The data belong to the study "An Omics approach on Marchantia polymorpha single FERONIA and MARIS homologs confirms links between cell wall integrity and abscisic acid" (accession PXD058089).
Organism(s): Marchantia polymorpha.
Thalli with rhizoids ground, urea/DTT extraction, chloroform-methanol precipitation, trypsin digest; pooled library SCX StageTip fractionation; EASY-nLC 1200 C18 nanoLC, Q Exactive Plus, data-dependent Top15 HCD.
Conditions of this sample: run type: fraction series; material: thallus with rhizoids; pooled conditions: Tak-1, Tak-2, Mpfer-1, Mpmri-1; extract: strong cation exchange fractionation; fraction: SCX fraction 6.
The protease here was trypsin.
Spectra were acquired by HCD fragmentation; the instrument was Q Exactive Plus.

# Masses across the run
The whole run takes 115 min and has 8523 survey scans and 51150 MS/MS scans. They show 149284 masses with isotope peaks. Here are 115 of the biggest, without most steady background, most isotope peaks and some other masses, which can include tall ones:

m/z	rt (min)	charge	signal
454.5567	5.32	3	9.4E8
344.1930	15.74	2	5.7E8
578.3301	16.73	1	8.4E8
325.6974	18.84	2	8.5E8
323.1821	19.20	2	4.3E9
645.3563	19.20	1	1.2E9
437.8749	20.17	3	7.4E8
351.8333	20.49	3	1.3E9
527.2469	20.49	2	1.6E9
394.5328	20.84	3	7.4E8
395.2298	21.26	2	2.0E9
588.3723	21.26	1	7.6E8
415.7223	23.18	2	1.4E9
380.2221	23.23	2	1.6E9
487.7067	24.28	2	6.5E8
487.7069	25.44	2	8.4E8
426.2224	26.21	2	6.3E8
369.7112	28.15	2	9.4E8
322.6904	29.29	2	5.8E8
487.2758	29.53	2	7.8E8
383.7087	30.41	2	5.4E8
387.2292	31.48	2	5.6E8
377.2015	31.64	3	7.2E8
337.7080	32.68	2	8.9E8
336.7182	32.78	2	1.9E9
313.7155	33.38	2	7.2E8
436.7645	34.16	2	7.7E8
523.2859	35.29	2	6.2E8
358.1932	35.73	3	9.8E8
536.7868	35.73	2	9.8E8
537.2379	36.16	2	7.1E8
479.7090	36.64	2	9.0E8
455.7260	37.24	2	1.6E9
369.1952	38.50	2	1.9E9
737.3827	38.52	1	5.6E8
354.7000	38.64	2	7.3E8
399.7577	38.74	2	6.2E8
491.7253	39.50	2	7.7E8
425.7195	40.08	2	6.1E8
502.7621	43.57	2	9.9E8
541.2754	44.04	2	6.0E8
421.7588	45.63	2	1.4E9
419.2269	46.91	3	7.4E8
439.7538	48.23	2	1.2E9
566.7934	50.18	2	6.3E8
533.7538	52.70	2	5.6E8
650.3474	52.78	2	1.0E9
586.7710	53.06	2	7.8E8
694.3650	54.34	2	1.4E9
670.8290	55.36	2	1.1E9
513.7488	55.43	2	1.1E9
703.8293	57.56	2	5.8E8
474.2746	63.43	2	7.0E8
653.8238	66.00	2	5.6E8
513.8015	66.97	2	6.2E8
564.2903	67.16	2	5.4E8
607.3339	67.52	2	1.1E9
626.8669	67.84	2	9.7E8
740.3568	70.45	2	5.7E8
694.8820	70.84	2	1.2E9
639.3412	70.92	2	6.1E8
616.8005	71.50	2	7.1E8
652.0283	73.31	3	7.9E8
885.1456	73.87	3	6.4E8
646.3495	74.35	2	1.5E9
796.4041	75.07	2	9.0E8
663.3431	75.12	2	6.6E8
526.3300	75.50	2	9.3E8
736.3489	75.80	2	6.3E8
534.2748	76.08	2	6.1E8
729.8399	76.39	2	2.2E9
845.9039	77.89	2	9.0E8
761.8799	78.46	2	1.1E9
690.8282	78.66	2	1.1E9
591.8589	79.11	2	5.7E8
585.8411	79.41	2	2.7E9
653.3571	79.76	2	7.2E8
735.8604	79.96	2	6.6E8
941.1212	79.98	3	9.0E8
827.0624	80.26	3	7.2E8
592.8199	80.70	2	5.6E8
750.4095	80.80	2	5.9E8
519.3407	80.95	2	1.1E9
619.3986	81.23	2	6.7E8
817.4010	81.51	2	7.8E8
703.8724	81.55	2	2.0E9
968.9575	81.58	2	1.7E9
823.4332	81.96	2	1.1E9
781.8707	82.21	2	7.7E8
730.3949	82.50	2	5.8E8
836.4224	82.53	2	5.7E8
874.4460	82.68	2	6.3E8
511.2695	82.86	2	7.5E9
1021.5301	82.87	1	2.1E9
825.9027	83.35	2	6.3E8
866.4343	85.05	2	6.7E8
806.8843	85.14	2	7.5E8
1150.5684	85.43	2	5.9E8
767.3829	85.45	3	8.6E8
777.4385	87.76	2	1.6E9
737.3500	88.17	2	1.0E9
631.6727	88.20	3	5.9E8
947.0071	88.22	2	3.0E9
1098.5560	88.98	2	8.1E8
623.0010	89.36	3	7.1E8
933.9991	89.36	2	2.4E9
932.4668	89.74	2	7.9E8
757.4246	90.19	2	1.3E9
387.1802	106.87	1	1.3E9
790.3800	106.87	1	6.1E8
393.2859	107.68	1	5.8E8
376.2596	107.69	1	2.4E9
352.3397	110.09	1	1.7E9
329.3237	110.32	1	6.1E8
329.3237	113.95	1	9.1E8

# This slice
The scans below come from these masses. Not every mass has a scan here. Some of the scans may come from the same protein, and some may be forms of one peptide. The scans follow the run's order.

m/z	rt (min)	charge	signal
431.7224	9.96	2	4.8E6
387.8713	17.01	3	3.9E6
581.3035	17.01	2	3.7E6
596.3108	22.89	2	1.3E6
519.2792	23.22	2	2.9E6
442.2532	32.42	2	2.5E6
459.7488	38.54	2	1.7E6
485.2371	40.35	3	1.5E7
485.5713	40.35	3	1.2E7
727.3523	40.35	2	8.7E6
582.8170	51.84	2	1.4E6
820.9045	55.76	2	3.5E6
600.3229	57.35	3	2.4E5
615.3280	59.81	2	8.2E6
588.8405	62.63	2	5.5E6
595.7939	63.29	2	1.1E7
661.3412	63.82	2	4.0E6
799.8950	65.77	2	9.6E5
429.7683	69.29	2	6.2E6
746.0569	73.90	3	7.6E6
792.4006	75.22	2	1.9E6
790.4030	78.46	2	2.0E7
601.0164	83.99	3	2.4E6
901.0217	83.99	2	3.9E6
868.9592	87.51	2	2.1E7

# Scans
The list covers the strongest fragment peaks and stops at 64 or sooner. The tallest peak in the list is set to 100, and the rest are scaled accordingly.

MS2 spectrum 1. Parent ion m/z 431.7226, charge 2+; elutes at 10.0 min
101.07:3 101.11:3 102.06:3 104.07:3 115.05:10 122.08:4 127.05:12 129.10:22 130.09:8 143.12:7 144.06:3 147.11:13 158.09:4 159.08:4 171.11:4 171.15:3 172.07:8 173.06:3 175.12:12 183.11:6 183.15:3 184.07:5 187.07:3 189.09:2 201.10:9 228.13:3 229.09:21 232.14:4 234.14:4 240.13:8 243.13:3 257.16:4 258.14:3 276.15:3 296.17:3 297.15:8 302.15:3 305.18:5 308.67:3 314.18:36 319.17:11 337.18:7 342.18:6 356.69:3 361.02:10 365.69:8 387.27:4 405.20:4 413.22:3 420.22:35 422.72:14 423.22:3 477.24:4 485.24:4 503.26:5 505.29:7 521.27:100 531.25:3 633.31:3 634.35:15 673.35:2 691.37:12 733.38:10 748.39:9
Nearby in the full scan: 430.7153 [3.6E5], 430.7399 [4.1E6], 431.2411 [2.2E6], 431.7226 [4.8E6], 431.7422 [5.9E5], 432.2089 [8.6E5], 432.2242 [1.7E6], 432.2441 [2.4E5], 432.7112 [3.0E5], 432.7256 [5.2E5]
Fragment ions: 175.12: y1 +R; 232.14: y2 +G; 319.17: y3 +S; 420.22: y4 +T; 521.27: y5 +T; 634.35: y6 +L; 691.37: y7 +G; 748.39: y8 +G; 115.05: b2 +GG; 172.07: b3 +G; 229.09: b4 +G; 342.18: b5 +L; 158.09: y1-NH3; 302.15: y3-NH3; 503.26: y5-H2O; 308.67: y6-H2O^2; 337.18: y7-H2O^2; 365.69: y8-H2O^2; 201.10: a4; 314.18: a5; 143.12: int. GL-CO; 171.11: int. GL; 189.09: int. TS; 228.13: int. GGL
Rank 1: GGGGLTTSGR
Certainty: 99%
From: UBA domain-containing protein (AXG93_150s1030, A0A176WDX5)

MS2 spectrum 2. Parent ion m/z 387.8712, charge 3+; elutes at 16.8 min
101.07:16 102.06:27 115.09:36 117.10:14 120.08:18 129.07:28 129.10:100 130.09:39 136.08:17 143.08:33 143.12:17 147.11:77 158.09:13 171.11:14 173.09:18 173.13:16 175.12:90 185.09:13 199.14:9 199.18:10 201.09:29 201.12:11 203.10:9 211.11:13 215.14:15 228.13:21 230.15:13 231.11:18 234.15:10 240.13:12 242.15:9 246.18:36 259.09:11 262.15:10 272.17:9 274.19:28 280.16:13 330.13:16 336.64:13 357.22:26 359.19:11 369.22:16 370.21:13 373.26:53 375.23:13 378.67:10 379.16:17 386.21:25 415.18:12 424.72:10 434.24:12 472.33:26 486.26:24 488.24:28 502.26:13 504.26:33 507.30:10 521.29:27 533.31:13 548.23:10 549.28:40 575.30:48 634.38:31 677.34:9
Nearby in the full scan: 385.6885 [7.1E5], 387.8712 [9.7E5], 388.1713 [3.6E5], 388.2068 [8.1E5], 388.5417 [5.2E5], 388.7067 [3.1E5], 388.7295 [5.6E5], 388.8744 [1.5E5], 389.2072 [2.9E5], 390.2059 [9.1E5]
Fragment ions: 147.11: y1 +K; 246.18: y2 +V; 375.23: y3 +E; 504.26: y4 +E; 575.30: y5 +A; 230.15: b2 +TK; 359.19: b3 +E; 488.24: b4 +E; 129.10: y1-H2O; 130.09: y1-NH3; 357.22: y3-H2O; 486.26: y4-H2O; 330.13: int. AEE; 102.06: imm. E
Rank 1: TKEEVAEEVK
Certainty: 99%
From: tryptophan--tRNA ligase (AXG93_4456s1010, A0A176VQQ9)

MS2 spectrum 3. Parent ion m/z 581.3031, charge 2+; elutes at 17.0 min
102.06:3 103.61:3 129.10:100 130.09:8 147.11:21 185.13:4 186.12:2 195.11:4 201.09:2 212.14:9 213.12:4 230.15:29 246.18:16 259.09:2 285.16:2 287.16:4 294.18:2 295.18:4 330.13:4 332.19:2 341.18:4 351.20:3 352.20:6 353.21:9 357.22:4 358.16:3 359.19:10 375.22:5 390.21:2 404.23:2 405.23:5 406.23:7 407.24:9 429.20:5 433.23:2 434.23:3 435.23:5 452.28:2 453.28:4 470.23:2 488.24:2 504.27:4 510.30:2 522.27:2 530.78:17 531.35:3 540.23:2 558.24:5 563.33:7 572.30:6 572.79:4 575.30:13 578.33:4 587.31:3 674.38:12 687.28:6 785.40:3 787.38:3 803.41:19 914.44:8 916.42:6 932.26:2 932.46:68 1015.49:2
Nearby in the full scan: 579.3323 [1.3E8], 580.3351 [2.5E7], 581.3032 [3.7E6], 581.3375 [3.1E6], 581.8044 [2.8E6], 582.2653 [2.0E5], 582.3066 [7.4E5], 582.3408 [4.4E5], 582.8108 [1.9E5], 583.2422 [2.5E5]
The same neutral mass as scan 2, at another charge and at about the same time. Shared peaks include that scan's b2, b3, b4, y1, y2, y3, y4 and y5.
Fragment ions: 147.11: y1 +K; 246.18: y2 +V; 375.22: y3 +E; 504.27: y4 +E; 575.30: y5 +A; 674.38: y6 +V; 803.41: y7 +E; 932.46: y8 +E; 530.78: y9^2 +K; 230.15: b2 +TK; 359.19: b3 +E; 488.24: b4 +E; 587.31: b5 +V; 787.38: b7 +AE; 916.42: b8 +E; 1015.49: b9 +V; 129.10: y1-H2O; 130.09: y1-NH3; 357.22: y3-H2O; 785.40: y7-H2O; 914.44: y8-H2O; 522.27: y9-NH3^2; 212.14: b2-H2O; 213.12: b2-NH3; 341.18: b3-H2O; 470.23: b4-H2O; 572.30: p-H2O^2; 572.79: p-NH3^2; 201.09: int. AE; 259.09: int. EE; 330.13: int. AEE; 358.16: int. EEV; 429.20: int. EEVA; 102.06: imm. E
Rank 1: TKEEVAEEVK
Certainty: 99%
From: tryptophan--tRNA ligase (AXG93_4456s1010, A0A176VQQ9)

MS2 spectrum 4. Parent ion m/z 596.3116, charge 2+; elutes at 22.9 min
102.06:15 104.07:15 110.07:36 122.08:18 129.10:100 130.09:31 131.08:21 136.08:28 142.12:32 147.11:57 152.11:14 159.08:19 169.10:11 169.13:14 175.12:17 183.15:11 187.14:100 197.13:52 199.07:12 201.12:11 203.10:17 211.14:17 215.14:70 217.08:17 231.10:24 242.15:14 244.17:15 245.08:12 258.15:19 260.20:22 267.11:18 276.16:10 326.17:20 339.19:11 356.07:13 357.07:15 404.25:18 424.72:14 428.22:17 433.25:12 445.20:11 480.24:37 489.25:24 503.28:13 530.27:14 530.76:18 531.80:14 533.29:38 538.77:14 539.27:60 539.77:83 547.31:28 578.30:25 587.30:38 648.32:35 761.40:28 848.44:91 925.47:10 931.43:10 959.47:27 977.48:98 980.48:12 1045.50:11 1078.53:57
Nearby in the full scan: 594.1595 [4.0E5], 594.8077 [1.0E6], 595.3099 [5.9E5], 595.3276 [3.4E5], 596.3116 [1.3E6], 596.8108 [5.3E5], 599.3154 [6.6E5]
Fragment ions: 147.11: y1 +K; 276.16: y2 +E; 404.25: y3 +K; 533.29: y4 +E; 648.32: y5 +D; 761.40: y6 +L; 848.44: y7 +S; 424.72: y7^2; 977.48: y8 +E; 489.25: y8^2; 1078.53: y9 +T; 539.77: y9^2; 215.14: b2 +LT; 1045.50: b9; 129.10: y1-H2O; 130.09: y1-NH3; 258.15: y2-H2O; 959.47: y8-H2O; 480.24: y8-H2O^2; 530.76: y9-H2O^2; 197.13: b2-H2O; 326.17: b3-H2O; 187.14: a2; 587.30: p-H2O^2; 199.07: int. ES-H2O; 201.12: int. SL; 203.10: int. TE-CO; 217.08: int. ES; 231.10: int. TE; 245.08: int. DE; 102.06: imm. E
Rank 1: LTESLDEKEK
Certainty: 99%
From: Uncharacterized protein (AXG93_4170s1040, A0A176VML5)

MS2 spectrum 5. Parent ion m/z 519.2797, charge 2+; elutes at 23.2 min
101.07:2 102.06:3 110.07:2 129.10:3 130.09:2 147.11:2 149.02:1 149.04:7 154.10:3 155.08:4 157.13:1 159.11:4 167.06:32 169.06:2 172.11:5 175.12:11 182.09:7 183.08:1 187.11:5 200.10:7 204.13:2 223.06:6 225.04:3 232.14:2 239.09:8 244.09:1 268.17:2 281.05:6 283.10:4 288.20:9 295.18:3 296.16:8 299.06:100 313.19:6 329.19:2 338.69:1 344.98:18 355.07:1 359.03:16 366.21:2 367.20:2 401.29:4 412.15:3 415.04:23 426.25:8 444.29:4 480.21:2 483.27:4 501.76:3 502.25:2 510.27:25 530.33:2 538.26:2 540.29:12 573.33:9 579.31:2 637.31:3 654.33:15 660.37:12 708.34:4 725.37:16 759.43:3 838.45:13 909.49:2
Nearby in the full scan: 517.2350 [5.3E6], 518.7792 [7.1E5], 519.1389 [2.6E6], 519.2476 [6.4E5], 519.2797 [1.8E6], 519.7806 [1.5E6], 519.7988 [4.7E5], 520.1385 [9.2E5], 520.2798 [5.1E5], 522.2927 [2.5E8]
Fragment ions: 175.12: y1 +R; 232.14: y2 +G; 329.19: y3 +P; 426.25: y4 +P; 483.27: y5 +G; 540.29: y6 +G; 654.33: y7 +N; 725.37: y8 +A; 838.45: y9 +L; 909.49: y10 +A; 200.10: b2 +QA; 313.19: b3 +L; 637.31: y7-NH3; 708.34: y8-NH3; 182.09: b2-H2O; 183.08: b2-NH3; 295.18: b3-H2O; 296.16: b3-NH3; 366.21: b4-H2O; 367.20: b4-NH3; 538.26: b6-NH3; 101.07: a1; 172.11: a2; 510.27: p-H2O^2
Rank 1: QALANGGPPGR
Certainty: 99%
From: Cytochrome P450 (Mp_4g11500, A0AAF6B8U3)

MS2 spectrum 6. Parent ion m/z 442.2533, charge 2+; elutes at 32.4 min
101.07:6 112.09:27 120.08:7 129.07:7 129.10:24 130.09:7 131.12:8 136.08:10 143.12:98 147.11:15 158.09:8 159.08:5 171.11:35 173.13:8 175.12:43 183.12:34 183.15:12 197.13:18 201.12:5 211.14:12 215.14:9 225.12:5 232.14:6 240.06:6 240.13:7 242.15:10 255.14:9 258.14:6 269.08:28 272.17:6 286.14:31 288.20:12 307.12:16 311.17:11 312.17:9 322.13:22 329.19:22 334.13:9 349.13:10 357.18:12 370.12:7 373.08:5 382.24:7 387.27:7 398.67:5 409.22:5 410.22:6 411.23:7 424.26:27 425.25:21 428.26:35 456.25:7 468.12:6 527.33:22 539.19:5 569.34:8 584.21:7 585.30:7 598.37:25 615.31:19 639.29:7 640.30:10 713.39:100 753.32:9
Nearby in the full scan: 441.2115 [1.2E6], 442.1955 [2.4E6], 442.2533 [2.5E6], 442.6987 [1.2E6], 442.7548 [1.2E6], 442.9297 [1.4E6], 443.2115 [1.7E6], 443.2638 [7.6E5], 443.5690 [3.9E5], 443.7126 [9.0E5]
Fragment ions: 175.12: y1 +R; 272.17: y2 +P; 329.19: y3 +G; 428.26: y4 +V; 527.33: y5 +V; 598.37: y6 +A; 713.39: y7 +D; 171.11: b2 +AV; 286.14: b3 +D; 357.18: b4 +A; 158.09: y1-NH3; 255.14: y2-NH3; 312.17: y3-NH3; 143.12: a2; 258.14: a3; 112.09: imm. R-NH3
Rank 1: AVDAVVGPR
Certainty: 99%
From: tryptophan--tRNA ligase (AXG93_4456s1010, A0A176VQQ9)

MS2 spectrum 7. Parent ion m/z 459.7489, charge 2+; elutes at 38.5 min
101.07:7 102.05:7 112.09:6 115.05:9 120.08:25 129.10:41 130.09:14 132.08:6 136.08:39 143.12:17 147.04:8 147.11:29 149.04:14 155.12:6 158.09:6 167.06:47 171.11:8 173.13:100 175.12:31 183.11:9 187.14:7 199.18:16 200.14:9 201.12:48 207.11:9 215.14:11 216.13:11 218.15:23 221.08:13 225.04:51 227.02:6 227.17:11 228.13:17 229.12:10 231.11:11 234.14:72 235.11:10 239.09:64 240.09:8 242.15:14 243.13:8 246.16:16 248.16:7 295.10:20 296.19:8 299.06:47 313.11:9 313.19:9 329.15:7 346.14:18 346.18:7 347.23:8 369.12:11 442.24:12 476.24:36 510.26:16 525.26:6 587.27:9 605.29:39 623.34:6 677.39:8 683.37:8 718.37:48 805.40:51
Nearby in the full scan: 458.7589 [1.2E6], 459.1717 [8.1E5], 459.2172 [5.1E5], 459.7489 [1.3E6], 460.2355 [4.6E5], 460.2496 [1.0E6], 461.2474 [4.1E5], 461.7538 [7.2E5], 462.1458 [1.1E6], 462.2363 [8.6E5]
Fragment ions: 175.12: y1 +R; 246.16: y2 +A; 476.24: y4 +TE; 605.29: y5 +E; 718.37: y6 +L; 805.40: y7 +S; 201.12: b2 +LS; 158.09: y1-NH3; 587.27: y5-H2O; 183.11: b2-H2O; 296.19: b3-H2O; 173.13: a2; 102.05: imm. E; 112.09: imm. R-NH3
Rank 1: LSLETEAR
Certainty: 99%
From: Uncharacterized protein (AXG93_4170s1040, A0A176VML5)

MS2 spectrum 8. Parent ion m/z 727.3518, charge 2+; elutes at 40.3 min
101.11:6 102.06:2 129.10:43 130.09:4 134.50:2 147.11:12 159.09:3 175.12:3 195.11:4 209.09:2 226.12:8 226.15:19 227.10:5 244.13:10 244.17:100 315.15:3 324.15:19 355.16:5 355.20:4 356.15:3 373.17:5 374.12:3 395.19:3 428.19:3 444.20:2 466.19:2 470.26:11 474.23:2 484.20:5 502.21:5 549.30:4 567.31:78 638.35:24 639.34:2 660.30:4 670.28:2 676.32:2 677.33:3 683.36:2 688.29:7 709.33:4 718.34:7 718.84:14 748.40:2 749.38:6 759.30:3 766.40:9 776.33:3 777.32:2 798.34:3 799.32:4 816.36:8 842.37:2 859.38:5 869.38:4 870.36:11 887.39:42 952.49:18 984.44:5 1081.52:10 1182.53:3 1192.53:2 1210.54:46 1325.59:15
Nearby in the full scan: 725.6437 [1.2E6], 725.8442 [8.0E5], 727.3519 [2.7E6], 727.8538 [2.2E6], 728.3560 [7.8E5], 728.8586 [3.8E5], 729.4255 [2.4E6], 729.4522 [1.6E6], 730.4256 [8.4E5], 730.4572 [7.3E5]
Fragment ions: 147.11: y1 +K; 244.17: y2 +P; 470.26: y4 +PE; 567.31: y5 +P; 638.35: y6 +A; 766.40: y7 +Q; 952.49: y8 +W; 1081.52: y9 +E; 1325.59: y11 +DE; 244.13: b2 +KD; 373.17: b3 +E; 502.21: b4 +E; 688.29: b5 +W; 816.36: b6 +Q; 887.39: b7 +A; 444.20: b7^2; 984.44: b8 +P; 1210.54: b10 +PE; 129.10: y1-H2O; 130.09: y1-NH3; 226.15: y2-H2O; 355.20: y3-H2O; 549.30: y5-H2O; 748.40: y7-H2O; 749.38: y7-NH3; 226.12: b2-H2O; 227.10: b2-NH3; 355.16: b3-H2O; 356.15: b3-NH3; 484.20: b4-H2O; 670.28: b5-H2O; 798.34: b6-H2O; 799.32: b6-NH3; 869.38: b7-H2O; 870.36: b7-NH3; 1192.53: b10-H2O; 101.11: a1; 660.30: a5; 1182.53: a10; 718.34: p-H2O^2; 718.84: p-NH3^2; 195.11: int. PP; 315.15: int. WQ; 324.15: int. PPE; 374.12: int. DEE; 395.19: int. APPE; 102.06: imm. E; 159.09: imm. W
Rank 1: KDEEWQAPPEPK
Certainty: 99%
From: UBX domain-containing protein (AXG93_3228s1040, A0A176WHI3)

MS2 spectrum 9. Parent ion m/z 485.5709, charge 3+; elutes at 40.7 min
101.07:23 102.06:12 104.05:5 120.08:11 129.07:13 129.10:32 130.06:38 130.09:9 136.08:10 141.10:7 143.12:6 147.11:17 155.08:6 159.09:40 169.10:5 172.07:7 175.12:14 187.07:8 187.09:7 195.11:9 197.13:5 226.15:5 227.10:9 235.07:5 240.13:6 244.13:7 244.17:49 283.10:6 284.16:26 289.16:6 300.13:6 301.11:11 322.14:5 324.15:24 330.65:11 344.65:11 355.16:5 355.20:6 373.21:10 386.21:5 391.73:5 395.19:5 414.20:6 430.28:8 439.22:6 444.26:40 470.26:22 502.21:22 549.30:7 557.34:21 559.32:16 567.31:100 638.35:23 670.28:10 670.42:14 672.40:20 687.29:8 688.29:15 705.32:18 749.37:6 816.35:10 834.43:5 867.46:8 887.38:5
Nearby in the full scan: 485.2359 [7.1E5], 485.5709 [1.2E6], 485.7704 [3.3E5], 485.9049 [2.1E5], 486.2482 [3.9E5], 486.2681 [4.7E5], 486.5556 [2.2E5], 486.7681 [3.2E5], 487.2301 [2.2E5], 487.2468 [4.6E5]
Fragment ions: 147.11: y1 +K; 244.17: y2 +P; 373.21: y3 +E; 470.26: y4 +P; 567.31: y5 +P; 284.16: y5^2; 638.35: y6 +A; 244.13: b2 +KD; 187.09: b3^2 +E; 502.21: b4 +E; 688.29: b5 +W; 344.65: b5^2; 816.35: b6 +Q; 887.38: b7 +A; 129.10: y1-H2O; 130.09: y1-NH3; 226.15: y2-H2O; 355.20: y3-H2O; 549.30: y5-H2O; 749.37: y7-NH3; 227.10: b2-NH3; 355.16: b3-H2O; 670.28: b5-H2O; 141.10: int. AP-CO; 169.10: int. AP; 195.11: int. PP; 324.15: int. PPE; 395.19: int. APPE; 101.07: imm. Q; 102.06: imm. E; 159.09: imm. W
Rank 1: KDEEWQAPPEPK with an M+1 precursor
Certainty: 99%
From: UBX domain-containing protein (AXG93_3228s1040, A0A176WHI3)

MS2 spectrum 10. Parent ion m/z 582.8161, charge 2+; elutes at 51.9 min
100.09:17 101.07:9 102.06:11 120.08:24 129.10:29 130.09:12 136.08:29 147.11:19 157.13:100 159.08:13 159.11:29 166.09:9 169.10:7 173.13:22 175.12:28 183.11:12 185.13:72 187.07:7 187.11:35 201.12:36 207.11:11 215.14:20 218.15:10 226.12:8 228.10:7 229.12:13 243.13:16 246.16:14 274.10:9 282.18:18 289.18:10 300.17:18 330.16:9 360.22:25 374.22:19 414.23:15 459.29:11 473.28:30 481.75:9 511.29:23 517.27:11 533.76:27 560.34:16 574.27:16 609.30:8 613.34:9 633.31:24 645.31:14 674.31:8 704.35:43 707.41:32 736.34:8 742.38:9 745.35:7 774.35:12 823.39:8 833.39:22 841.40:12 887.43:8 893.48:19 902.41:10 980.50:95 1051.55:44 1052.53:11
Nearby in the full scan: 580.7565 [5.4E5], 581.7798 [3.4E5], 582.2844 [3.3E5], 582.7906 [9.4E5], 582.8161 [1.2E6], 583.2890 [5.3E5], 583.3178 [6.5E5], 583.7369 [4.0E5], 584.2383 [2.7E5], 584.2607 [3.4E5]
Fragment ions: 147.11: y1 +K; 218.15: y2 +A; 289.18: y3 +A; 360.22: y4 +A; 459.29: y5 +V; 560.34: y6 +T; 707.41: y7 +F; 893.48: y9 +GE; 980.50: y10 +S; 1051.55: y11 +A; 185.13: b2 +IA; 129.10: y1-H2O; 130.09: y1-NH3; 201.12: y2-NH3; 481.75: y10-H2O^2; 517.27: y11-H2O^2; 157.13: a2; 159.08: int. AS; 187.07: int. GE; 274.10: int. SGE; 102.06: imm. E; 120.08: imm. F
Rank 1: IASGEFTVAAAK
Certainty: 99%
From: Cytochrome P450 (Mp_4g11500, A0AAF6B8U3)

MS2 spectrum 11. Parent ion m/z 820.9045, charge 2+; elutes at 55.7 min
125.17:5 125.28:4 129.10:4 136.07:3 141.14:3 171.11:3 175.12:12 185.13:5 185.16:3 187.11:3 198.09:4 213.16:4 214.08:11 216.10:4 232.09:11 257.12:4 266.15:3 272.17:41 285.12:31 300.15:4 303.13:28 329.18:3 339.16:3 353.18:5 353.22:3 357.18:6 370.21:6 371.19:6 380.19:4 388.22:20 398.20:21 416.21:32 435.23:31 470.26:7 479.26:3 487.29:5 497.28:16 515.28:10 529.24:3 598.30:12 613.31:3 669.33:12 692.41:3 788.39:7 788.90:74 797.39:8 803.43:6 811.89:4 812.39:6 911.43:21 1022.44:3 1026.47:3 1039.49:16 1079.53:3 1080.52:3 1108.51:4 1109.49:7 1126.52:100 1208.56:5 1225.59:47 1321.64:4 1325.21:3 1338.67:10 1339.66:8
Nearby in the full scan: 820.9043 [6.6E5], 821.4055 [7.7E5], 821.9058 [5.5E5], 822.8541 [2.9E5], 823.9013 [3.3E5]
Fragment ions: 175.12: y1 +R; 272.17: y2 +P; 435.23: y3 +Y; 598.30: y4 +Y; 669.33: y5 +A; 797.39: y6 +Q; 911.43: y7 +N; 1039.49: y8 +Q; 1126.52: y9 +S; 1225.59: y10 +V; 1338.67: y11 +L; 232.09: b3 +SGS; 303.13: b4 +A; 416.21: b5 +L; 515.28: b6 +V; 1108.51: y9-H2O; 1109.49: y9-NH3; 1208.56: y10-NH3; 214.08: b3-H2O; 285.12: b4-H2O; 398.20: b5-H2O; 388.22: a5; 487.29: a6; 811.89: p-H2O^2; 812.39: p-NH3^2; 185.13: int. AL; 185.16: int. LV-CO; 187.11: int. VS; 198.09: int. SQ-H2O; 213.16: int. LV; 216.10: int. SQ; 329.18: int. GSAL; 136.07: imm. Y
Rank 1: SGSALVSQNQAYYPR
Certainty: 99%
From: UBA domain-containing protein (AXG93_150s1030, A0A176WDX5)

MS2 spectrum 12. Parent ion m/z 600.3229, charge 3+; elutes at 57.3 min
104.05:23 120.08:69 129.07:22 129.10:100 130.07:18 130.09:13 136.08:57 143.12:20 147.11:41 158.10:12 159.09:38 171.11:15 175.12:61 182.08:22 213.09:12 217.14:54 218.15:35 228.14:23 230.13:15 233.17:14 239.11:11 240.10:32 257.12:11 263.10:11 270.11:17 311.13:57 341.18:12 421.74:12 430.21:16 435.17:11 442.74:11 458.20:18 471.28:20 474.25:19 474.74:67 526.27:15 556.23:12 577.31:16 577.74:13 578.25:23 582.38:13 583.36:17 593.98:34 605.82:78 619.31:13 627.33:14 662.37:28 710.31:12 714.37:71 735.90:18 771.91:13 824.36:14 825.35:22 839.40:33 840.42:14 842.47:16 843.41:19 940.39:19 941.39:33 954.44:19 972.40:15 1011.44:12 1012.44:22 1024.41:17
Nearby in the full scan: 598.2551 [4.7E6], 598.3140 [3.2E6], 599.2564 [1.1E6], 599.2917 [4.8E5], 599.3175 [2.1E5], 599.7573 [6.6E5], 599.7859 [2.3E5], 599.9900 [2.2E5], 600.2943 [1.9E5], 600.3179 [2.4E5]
Fragment ions: 147.11: y1 +K; 218.15: y2 +A; 714.37: y7; 842.47: y8 +K; 421.74: y8^2; 471.28: y9^2 +V; 577.31: y11^2 +PD; 605.82: y12^2 +G; 662.37: y13^2 +I; 735.90: y14^2 +F; 257.12: b2 +QQ; 129.10: y1-H2O; 130.09: y1-NH3; 239.11: b2-H2O; 240.10: b2-NH3; 311.13: b3-NH3; 458.20: b4-NH3; 627.33: b6-H2O; 839.40: b8-H2O; 593.98: p-H2O^3; 270.11: int. GPD; 120.08: imm. F
Rank 1: QQAFIGPDVKPNDAVAK with an M+1 precursor
Certainty: 99%
From: Uncharacterized protein (AXG93_4170s1040, A0A176VML5)

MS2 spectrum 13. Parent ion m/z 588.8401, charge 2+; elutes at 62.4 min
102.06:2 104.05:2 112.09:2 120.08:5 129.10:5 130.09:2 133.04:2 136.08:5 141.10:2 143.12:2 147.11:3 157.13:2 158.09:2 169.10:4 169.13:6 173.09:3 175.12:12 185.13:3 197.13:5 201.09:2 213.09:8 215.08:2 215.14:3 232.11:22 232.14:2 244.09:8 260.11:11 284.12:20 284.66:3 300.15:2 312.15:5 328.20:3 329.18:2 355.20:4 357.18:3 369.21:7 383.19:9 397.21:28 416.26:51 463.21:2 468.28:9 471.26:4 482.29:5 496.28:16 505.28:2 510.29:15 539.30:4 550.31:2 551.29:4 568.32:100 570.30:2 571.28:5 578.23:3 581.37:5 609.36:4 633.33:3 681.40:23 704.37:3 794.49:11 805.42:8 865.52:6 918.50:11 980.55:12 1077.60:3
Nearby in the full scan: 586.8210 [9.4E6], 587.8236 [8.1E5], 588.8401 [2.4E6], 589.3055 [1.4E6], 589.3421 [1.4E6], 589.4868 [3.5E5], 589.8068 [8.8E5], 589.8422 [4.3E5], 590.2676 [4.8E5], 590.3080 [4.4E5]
Fragment ions: 175.12: y1 +R; 471.26: y5; 568.32: y6 +P; 284.66: y6^2; 681.40: y7 +I; 794.49: y8 +L; 865.52: y9 +A; 980.55: y10 +D; 1077.60: y11 +P; 539.30: y11^2; 197.13: b2 +VP; 312.15: b3 +D; 383.19: b4 +A; 496.28: b5 +L; 609.36: b6 +I; 158.09: y1-NH3; 551.29: y6-NH3; 169.13: a2; 355.20: a4; 468.28: a5; 581.37: a6; 141.10: int. PA-CO; 157.13: int. AL-CO; 169.10: int. PA; 185.13: int. AL; 213.09: int. PD; 284.12: int. PDA; 300.15: int. DAL; 397.21: int. PDAL; 510.29: int. PDALI; 112.09: imm. R-NH3
Rank 1: VPDALIPPAGAR
Certainty: 99%
From: tryptophan--tRNA ligase (AXG93_4456s1010, A0A176VQQ9)
Probably co-isolated: C[Carbamidomethyl]VITAGAWATK [z=2] - 147.11: y1; 260.11: b2; 505.28: y4; 633.33: y6; 704.37: y7; 805.42: y8; 918.50: y9

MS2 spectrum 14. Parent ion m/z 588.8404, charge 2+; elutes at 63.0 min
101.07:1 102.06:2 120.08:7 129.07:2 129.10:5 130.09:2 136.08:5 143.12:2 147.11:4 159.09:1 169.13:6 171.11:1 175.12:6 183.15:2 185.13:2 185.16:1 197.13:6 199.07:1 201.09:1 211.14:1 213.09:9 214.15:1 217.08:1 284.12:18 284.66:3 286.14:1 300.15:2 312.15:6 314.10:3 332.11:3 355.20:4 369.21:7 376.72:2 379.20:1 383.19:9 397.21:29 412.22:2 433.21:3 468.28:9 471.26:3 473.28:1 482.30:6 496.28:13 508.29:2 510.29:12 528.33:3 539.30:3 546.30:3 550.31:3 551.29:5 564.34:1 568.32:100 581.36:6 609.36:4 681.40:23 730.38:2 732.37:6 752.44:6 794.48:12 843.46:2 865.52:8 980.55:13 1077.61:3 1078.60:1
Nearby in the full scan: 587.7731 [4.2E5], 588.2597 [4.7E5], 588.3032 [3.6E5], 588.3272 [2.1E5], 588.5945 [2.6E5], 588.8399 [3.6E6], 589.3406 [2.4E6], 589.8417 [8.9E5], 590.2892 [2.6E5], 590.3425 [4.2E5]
Same precursor as scan 13. Recurring here: scan 13's y5, y6, y6^2, y7, y8, y9, y10 and y11^2.
Fragment ions: 175.12: y1 +R; 471.26: y5; 568.32: y6 +P; 284.66: y6^2; 681.40: y7 +I; 794.48: y8 +L; 865.52: y9 +A; 980.55: y10 +D; 539.30: y11^2 +P; 197.13: b2 +VP; 312.15: b3 +D; 383.19: b4 +A; 496.28: b5 +L; 609.36: b6 +I; 551.29: y6-NH3; 169.13: a2; 355.20: a4; 468.28: a5; 581.36: a6; 101.07: int. AG-CO; 129.07: int. AG; 183.15: int. IP-CO; 185.13: int. AL; 211.14: int. IP; 213.09: int. PD; 284.12: int. PDA; 300.15: int. DAL; 397.21: int. PDAL; 510.29: int. PDALI
Rank 1: VPDALIPPAGAR
Certainty: 99%
From: tryptophan--tRNA ligase (AXG93_4456s1010, A0A176VQQ9)

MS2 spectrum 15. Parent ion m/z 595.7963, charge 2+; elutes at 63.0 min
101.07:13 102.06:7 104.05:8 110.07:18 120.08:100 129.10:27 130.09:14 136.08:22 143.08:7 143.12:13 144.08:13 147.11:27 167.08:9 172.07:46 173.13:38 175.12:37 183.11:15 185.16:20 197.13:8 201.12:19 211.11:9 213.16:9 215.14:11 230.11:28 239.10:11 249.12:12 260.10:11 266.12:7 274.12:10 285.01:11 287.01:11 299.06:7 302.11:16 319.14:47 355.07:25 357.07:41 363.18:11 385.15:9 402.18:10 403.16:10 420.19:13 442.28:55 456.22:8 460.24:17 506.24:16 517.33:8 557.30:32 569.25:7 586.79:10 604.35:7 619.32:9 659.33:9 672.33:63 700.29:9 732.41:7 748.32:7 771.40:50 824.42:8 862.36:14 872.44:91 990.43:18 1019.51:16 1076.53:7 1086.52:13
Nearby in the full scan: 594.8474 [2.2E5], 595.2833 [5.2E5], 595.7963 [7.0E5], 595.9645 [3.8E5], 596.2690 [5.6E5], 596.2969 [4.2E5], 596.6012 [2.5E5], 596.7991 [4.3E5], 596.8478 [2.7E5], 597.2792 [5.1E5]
Fragment ions: 175.12: y1 +R; 442.28: y4 +GPL; 557.30: y5 +D; 672.33: y6 +D; 771.40: y7 +V; 872.44: y8 +T; 1019.51: y9 +F; 1076.53: y10 +G; 172.07: b2 +NG; 319.14: b3 +F; 420.19: b4 +T; 302.11: b3-NH3; 402.18: b4-H2O; 403.16: b4-NH3; 144.08: a2; 586.79: p-H2O^2; 173.13: int. TV-CO; 183.11: int. TV-H2O; 201.12: int. TV; 249.12: int. FT; 120.08: imm. F
Rank 1: NGFTVDDGPLR
Certainty: 99%
From: UBX domain-containing protein (AXG93_3228s1040, A0A176WHI3)

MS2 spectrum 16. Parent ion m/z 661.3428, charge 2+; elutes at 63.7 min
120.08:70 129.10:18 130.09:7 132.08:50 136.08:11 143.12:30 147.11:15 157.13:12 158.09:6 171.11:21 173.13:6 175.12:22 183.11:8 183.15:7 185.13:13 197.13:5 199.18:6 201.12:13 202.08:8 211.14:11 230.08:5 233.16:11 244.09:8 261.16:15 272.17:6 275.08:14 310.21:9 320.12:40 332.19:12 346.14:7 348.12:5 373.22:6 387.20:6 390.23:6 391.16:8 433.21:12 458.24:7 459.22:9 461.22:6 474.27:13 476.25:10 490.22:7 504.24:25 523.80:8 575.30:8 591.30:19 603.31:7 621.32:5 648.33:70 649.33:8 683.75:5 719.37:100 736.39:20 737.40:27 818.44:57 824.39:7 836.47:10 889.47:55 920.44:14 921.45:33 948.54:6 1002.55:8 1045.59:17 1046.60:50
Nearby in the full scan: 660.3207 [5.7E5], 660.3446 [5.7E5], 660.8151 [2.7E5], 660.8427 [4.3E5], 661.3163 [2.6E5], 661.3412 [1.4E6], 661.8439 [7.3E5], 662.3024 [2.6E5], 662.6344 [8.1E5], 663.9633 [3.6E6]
Fragment ions: 147.11: y1 +K; 390.23: y4 +GSV; 591.30: y7 +GGS; 648.33: y8 +G; 719.37: y9 +A; 818.44: y10 +V; 889.47: y11 +A; 1002.55: y12 +L; 320.12: b3 +GDF; 433.21: b4 +L; 504.24: b5 +A; 603.31: b6 +V; 129.10: y1-H2O; 130.09: y1-NH3; 476.25: a5; 143.12: int. AV-CO; 157.13: int. LA-CO; 171.11: int. AV; 185.13: int. LA; 202.08: int. GGS; 233.16: int. FL-CO; 261.16: int. FL; 332.19: int. FLA; 120.08: imm. F
Rank 1: GDFLAVAGGGSGSVK
Certainty: 99%
From: Uncharacterized protein (AXG93_3546s1160, A0A176WQF5)

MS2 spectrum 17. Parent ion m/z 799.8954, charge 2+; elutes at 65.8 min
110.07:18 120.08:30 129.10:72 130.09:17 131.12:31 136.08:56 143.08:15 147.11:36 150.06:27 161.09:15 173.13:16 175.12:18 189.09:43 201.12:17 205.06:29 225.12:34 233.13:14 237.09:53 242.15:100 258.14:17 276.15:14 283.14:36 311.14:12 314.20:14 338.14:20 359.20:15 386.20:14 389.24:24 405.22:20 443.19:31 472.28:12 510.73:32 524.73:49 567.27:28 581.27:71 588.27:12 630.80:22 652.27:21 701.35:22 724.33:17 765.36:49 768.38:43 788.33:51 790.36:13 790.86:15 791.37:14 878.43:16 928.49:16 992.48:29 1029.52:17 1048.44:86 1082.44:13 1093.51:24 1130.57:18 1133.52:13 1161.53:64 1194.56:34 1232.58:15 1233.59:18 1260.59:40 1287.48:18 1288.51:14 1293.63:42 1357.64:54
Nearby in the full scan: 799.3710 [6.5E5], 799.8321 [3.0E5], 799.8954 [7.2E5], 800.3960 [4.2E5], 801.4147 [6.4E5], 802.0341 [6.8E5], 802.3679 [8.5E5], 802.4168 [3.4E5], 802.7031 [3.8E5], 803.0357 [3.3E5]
Fragment ions: 175.12: y1 +R; 652.27: y5; 765.36: y6 +I; 878.43: y7 +I; 992.48: y8 +N; 1093.51: y9 +T; 1194.56: y10 +T; 1357.64: y11 +Y; 242.15: b2 +LQ; 405.22: b3 +Y; 588.27: y5-CH4SO; 701.35: y6-CH4SO; 1029.52: y9-CH4SO; 1130.57: y10-CH4SO; 1293.63: y11-CH4SO; 225.12: b2-NH3; 1260.59: b11-NH3; 791.37: p-NH3^2; 136.08: imm. Y
Rank 1: LQYTTNIINESM[Oxidation]R
Certainty: 99%
From: Cytochrome P450 (Mp_4g11500, A0AAF6B8U3)

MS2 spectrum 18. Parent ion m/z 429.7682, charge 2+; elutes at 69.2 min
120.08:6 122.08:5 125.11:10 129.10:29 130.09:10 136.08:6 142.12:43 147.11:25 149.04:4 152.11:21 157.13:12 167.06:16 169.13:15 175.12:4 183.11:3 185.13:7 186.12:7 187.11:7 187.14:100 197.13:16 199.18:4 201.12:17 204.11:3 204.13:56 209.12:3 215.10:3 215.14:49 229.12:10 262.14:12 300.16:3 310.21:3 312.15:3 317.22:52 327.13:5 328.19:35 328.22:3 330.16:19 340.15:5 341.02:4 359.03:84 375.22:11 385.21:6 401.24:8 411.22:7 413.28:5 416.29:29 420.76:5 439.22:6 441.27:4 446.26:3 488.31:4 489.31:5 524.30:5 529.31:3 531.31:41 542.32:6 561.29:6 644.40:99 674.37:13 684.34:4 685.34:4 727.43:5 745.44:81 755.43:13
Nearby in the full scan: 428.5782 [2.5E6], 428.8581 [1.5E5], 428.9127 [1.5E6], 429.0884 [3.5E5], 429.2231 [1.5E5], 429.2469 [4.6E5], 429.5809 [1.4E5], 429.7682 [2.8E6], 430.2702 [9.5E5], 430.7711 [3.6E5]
Fragment ions: 147.11: y1 +K; 204.13: y2 +G; 317.22: y3 +I; 416.29: y4 +V; 531.31: y5 +D; 644.40: y6 +L; 745.44: y7 +T; 215.14: b2 +LT; 328.22: b3 +L; 542.32: b5 +DV; 129.10: y1-H2O; 130.09: y1-NH3; 186.12: y2-H2O; 187.11: y2-NH3; 727.43: y7-H2O; 197.13: b2-H2O; 310.21: b3-H2O; 187.14: a2; 420.76: p-H2O^2; 201.12: int. LD-CO; 215.10: int. DV; 229.12: int. LD; 312.15: int. TLD-H2O; 328.19: int. LDV; 330.16: int. TLD; 385.21: int. DVIG; 441.27: int. LDVI
Rank 1: LTLDVIGK
Certainty: 99%
From: Cytochrome P450 (Mp_4g11500, A0AAF6B8U3)

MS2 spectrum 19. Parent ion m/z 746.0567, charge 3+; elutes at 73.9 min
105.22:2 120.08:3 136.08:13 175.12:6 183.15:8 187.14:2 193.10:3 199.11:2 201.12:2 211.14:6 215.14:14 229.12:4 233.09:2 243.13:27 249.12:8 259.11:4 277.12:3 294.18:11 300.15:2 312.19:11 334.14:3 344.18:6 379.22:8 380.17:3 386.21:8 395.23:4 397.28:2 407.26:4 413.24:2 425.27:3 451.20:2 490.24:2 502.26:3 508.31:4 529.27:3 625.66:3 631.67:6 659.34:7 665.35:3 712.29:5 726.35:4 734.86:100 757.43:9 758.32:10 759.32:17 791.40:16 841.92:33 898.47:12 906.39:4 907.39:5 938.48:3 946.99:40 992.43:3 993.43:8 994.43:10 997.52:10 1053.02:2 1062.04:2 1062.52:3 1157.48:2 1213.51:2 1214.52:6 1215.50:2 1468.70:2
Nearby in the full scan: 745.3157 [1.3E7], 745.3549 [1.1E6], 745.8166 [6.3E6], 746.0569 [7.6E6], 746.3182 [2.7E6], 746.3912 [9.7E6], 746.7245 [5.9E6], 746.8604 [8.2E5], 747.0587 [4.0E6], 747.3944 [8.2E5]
Fragment ions: 175.12: y1 +R; 502.26: y4 +PTE; 757.43: y6 +VR; 379.22: y6^2; 529.27: y9^2 +AND; 1468.70: y13; 734.86: y13^2; 791.40: y14^2 +I; 841.92: y15^2 +T; 898.47: y16^2 +L; 946.99: y17^2 +P; 631.67: y17^3; 997.52: y18^2 +T; 665.35: y18^3; 1062.04: y19^2 +E; 243.13: b2 +IE; 344.18: b3 +T; 726.35: y13-NH3^2; 938.48: y17-NH3^2; 1053.02: y19-H2O^2; 215.14: a2; 183.15: int. PL-CO; 199.11: int. TP; 211.14: int. PL; 294.18: int. TPL-H2O; 312.19: int. TPL; 413.24: int. TPLT; 425.27: int. PLTI
Rank 1: IETPLTIPNAEANDVRPTER
Certainty: 99%
From: Uncharacterized protein (AXG93_3546s1160, A0A176WQF5)
Probably co-isolated: EFGYSFPC[Carbamidomethyl]DGPGR [z=2] - 277.12: b2; 334.14: b3; 386.21: y4; 758.32: y7; 992.43: y9

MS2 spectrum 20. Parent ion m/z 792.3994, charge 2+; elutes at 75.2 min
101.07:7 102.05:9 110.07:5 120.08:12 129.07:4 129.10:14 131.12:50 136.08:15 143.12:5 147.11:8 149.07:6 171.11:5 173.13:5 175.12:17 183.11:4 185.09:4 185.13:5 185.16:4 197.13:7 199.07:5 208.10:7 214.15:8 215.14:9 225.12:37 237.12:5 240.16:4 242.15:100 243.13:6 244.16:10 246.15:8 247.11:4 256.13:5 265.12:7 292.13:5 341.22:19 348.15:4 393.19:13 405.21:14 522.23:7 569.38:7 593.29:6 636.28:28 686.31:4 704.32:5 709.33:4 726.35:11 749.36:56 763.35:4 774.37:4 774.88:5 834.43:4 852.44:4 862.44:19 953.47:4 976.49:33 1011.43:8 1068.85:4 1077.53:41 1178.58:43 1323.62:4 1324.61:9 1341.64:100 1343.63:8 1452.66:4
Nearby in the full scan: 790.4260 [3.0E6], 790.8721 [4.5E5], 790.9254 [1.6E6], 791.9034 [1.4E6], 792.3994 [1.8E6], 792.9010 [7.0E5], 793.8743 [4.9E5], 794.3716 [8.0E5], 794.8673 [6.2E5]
Fragment ions: 175.12: y1 +R; 393.19: y3 +SM; 522.23: y4 +E; 636.28: y5 +N; 749.36: y6 +I; 862.44: y7 +I; 976.49: y8 +N; 1077.53: y9 +T; 1178.58: y10 +T; 1341.64: y11 +Y; 242.15: b2 +LQ; 405.21: b3 +Y; 834.43: b7; 1324.61: y11-NH3; 726.35: y12-H2O^2; 225.12: b2-NH3; 704.32: b6-NH3; 214.15: a2; 237.12: int. YT-CO; 247.11: int. YT-H2O; 265.12: int. YT; 292.13: int. QY; 341.22: int. NII; 101.07: imm. Q; 102.05: imm. E; 136.08: imm. Y
Rank 1: LQYTTNIINESMR with an M+1 precursor
Certainty: 99%
From: Cytochrome P450 (Mp_4g11500, A0AAF6B8U3)

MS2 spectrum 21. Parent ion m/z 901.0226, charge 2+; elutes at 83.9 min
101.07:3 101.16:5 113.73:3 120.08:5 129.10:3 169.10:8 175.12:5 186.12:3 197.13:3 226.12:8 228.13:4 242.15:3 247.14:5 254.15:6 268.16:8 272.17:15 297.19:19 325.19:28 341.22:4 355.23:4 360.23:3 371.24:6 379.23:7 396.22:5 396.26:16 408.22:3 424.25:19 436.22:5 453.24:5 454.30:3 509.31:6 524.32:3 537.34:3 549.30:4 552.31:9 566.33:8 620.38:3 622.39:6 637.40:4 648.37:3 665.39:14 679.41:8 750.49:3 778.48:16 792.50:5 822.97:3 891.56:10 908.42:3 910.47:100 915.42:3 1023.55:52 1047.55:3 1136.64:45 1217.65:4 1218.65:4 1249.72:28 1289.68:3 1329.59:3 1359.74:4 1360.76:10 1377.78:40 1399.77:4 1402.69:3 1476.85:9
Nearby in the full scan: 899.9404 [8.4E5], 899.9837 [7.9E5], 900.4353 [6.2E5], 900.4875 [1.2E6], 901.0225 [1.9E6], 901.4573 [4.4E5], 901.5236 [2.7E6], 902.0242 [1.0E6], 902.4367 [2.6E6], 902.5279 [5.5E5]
Fragment ions: 175.12: y1 +R; 272.17: y2 +P; 371.24: y3 +V; 910.47: y8; 1023.55: y9 +L; 1136.64: y10 +I; 1249.72: y11 +L; 1377.78: y12 +Q; 1476.85: y13 +V; 822.97: y15^2 +PA; 254.15: b3 +VGP; 325.19: b4 +A; 424.25: b5 +V; 552.31: b6 +Q; 665.39: b7 +L; 778.48: b8 +I; 891.56: b9 +L; 1360.76: y12-NH3; 648.37: b7-NH3; 129.10: a2; 297.19: a4; 524.32: a6; 637.40: a7; 750.49: a8; 169.10: int. PA; 197.13: int. VP; 226.12: int. PQ; 228.13: int. VQ; 242.15: int. QL; 268.16: int. PAV; 341.22: int. VQL; 355.23: int. QLI; 396.22: int. PAVQ; 453.24: int. LPQN; 454.30: int. VQLI; 509.31: int. PAVQL; 622.39: int. PAVQLI; 101.07: imm. Q
Rank 1: VGPAVQLILPQNAEVPR
Certainty: 99%
From: UBA domain-containing protein (AXG93_150s1030, A0A176WDX5)

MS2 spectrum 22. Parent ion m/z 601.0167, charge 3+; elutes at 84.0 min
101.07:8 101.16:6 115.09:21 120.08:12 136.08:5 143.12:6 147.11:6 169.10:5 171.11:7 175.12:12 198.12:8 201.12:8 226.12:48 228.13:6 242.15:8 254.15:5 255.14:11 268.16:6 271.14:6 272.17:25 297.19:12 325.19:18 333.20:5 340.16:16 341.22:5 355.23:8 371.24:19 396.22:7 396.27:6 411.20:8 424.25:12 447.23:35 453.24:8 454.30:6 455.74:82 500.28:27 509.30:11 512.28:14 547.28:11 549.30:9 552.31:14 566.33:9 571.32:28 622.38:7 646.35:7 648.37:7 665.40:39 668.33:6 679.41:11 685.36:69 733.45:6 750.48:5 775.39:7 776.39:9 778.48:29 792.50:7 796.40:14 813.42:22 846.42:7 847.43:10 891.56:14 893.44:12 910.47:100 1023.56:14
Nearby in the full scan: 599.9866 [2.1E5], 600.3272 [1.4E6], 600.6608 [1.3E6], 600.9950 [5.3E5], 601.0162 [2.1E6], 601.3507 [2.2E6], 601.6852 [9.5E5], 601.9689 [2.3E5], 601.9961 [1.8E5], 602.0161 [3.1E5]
Same neutral mass as scan 21, at another charge and at about the same time. Recurring here: scan 21's b7, b8, b9, y1, y2, y3, y8 and y9.
Fragment ions: 175.12: y1 +R; 272.17: y2 +P; 371.24: y3 +V; 500.28: y4 +E; 571.32: y5 +A; 685.36: y6 +N; 813.42: y7 +Q; 910.47: y8 +P; 455.74: y8^2; 1023.56: y9 +L; 512.28: y9^2; 254.15: b3 +VGP; 325.19: b4 +A; 424.25: b5 +V; 552.31: b6 +Q; 665.40: b7 +L; 778.48: b8 +I; 891.56: b9 +L; 255.14: y2-NH3; 668.33: y6-NH3; 796.40: y7-NH3; 893.44: y8-NH3; 447.23: y8-NH3^2; 648.37: b7-NH3; 297.19: a4; 750.48: a8; 169.10: int. PA; 198.12: int. PQ-CO; 226.12: int. PQ; 242.15: int. QL; 268.16: int. PAV; 340.16: int. PQN; 341.22: int. VQL; 355.23: int. QLI; 411.20: int. PQNA; 453.24: int. LPQN; 454.30: int. VQLI; 101.07: imm. Q
Rank 1: VGPAVQLILPQNAEVPR
Certainty: 99%
From: UBA domain-containing protein (AXG93_150s1030, A0A176WDX5)
Probably co-isolated: VAGAAAAAGLSLAEVTAEAR [z=3] - 171.11: b2; 228.13: b3; 547.28: y5; 646.35: y6; 775.39: y7

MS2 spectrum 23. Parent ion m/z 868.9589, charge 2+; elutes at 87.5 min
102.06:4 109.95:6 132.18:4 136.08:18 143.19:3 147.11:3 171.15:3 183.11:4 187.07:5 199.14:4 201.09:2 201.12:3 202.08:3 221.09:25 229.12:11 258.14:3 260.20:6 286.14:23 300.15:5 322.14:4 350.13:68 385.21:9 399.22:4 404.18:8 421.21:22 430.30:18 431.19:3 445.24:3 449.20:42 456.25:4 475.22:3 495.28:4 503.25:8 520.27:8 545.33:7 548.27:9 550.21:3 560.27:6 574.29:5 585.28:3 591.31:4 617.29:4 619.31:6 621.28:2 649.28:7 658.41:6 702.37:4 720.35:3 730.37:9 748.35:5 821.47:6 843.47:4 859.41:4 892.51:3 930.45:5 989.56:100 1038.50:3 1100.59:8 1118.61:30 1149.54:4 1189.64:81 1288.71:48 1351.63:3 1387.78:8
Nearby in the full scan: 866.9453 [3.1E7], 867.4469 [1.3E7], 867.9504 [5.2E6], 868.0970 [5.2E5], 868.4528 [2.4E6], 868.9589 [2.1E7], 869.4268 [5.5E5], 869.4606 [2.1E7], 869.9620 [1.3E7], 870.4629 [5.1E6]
Fragment ions: 147.11: y1 +K; 260.20: y2 +L; 430.30: y4 +GI; 545.33: y5 +D; 658.41: y6 +L; 821.47: y7 +Y; 892.51: y8 +A; 989.56: y9 +P; 495.28: y9^2; 1118.61: y10 +E; 1189.64: y11 +A; 1288.71: y12 +V; 1387.78: y13 +V; 221.09: b2 +YG; 350.13: b3 +E; 449.20: b4 +V; 548.27: b5 +V; 619.31: b6 +A; 748.35: b7 +E; 1100.59: y10-H2O; 431.19: b4-H2O; 322.14: a3; 421.21: a4; 591.31: a6; 171.15: int. VV-CO; 187.07: int. GE; 199.14: int. VV; 201.09: int. AE; 201.12: int. EV-CO; 229.12: int. EV; 286.14: int. GEV; 300.15: int. VAE; 385.21: int. GEVV; 399.22: int. EVVA; 445.24: int. PAYL; 617.29: int. PAYLDG; 102.06: imm. E; 136.08: imm. Y
Rank 1: YGEVVAEPAYLDGILK
Certainty: 99%
From: tryptophan--tRNA ligase (AXG93_4456s1010, A0A176VQQ9)

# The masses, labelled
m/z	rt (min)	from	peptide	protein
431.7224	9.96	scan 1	GGGGLTTSGR	UBA domain-containing protein (A0A176WDX5)
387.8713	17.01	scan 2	TKEEVAEEVK	tryptophan--tRNA ligase (A0A176VQQ9)
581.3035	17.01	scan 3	TKEEVAEEVK	tryptophan--tRNA ligase (A0A176VQQ9)
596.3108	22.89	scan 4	LTESLDEKEK	Uncharacterized protein (A0A176VML5)
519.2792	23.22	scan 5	QALANGGPPGR	Cytochrome P450 (A0AAF6B8U3)
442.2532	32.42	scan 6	AVDAVVGPR	tryptophan--tRNA ligase (A0A176VQQ9)
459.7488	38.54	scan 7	LSLETEAR	Uncharacterized protein (A0A176VML5)
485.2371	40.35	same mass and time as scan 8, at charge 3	KDEEWQAPPEPK	UBX domain-containing protein (A0A176WHI3)
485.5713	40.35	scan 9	KDEEWQAPPEPK with an M+1 precursor	UBX domain-containing protein (A0A176WHI3)
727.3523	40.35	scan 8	KDEEWQAPPEPK	UBX domain-containing protein (A0A176WHI3)
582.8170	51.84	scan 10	IASGEFTVAAAK	Cytochrome P450 (A0AAF6B8U3)
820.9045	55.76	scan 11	SGSALVSQNQAYYPR	UBA domain-containing protein (A0A176WDX5)
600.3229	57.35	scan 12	QQAFIGPDVKPNDAVAK with an M+1 precursor	Uncharacterized protein (A0A176VML5)
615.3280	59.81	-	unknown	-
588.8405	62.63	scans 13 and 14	VPDALIPPAGAR	tryptophan--tRNA ligase (A0A176VQQ9)
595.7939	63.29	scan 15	NGFTVDDGPLR	UBX domain-containing protein (A0A176WHI3)
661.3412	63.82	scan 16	GDFLAVAGGGSGSVK	Uncharacterized protein (A0A176WQF5)
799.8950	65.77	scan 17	LQYTTNIINESM[Oxidation]R	Cytochrome P450 (A0AAF6B8U3)
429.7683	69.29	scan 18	LTLDVIGK	Cytochrome P450 (A0AAF6B8U3)
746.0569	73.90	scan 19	IETPLTIPNAEANDVRPTER	Uncharacterized protein (A0A176WQF5)
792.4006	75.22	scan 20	LQYTTNIINESMR with an M+1 precursor	Cytochrome P450 (A0AAF6B8U3)
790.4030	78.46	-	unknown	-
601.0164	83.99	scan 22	VGPAVQLILPQNAEVPR	UBA domain-containing protein (A0A176WDX5)
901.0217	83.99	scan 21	VGPAVQLILPQNAEVPR	UBA domain-containing protein (A0A176WDX5)
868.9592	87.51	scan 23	YGEVVAEPAYLDGILK	tryptophan--tRNA ligase (A0A176VQQ9)

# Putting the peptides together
- Scans 1, 11, 21 and 22: 3 peptides of UBA domain-containing protein (AXG93_150s1030, A0A176WDX5). These scans cover residues 8-17, 39-53 and 93-109 of its 220 residues.
- Scans 2, 3, 6, 13, 14 and 23: 4 peptides of tryptophan--tRNA ligase (AXG93_4456s1010, A0A176VQQ9). These scans cover residues 133-141, 533-544, 614-623 and 649-664 of its 693 residues.
- Scans 4, 7 and 12: 3 peptides of Uncharacterized protein (AXG93_4170s1040, A0A176VML5). These scans cover residues 744-753, 1735-1751 and 1969-1976 of its 2247 residues.
- Scans 5, 10, 17, 18 and 20: 4 peptides of Cytochrome P450 (Mp_4g11500, A0AAF6B8U3). These scans cover residues 95-106, 116-126, 284-291 and 458-470 of its 662 residues.
- Scans 8, 9 and 15: 2 peptides of UBX domain-containing protein (AXG93_3228s1040, A0A176WHI3). These scans cover residues 305-315 and 354-365 of its 502 residues.
- Scans 16 and 19: 2 peptides of Uncharacterized protein (AXG93_3546s1160, A0A176WQF5). These scans cover residues 114-128 and 137-156 of its 324 residues.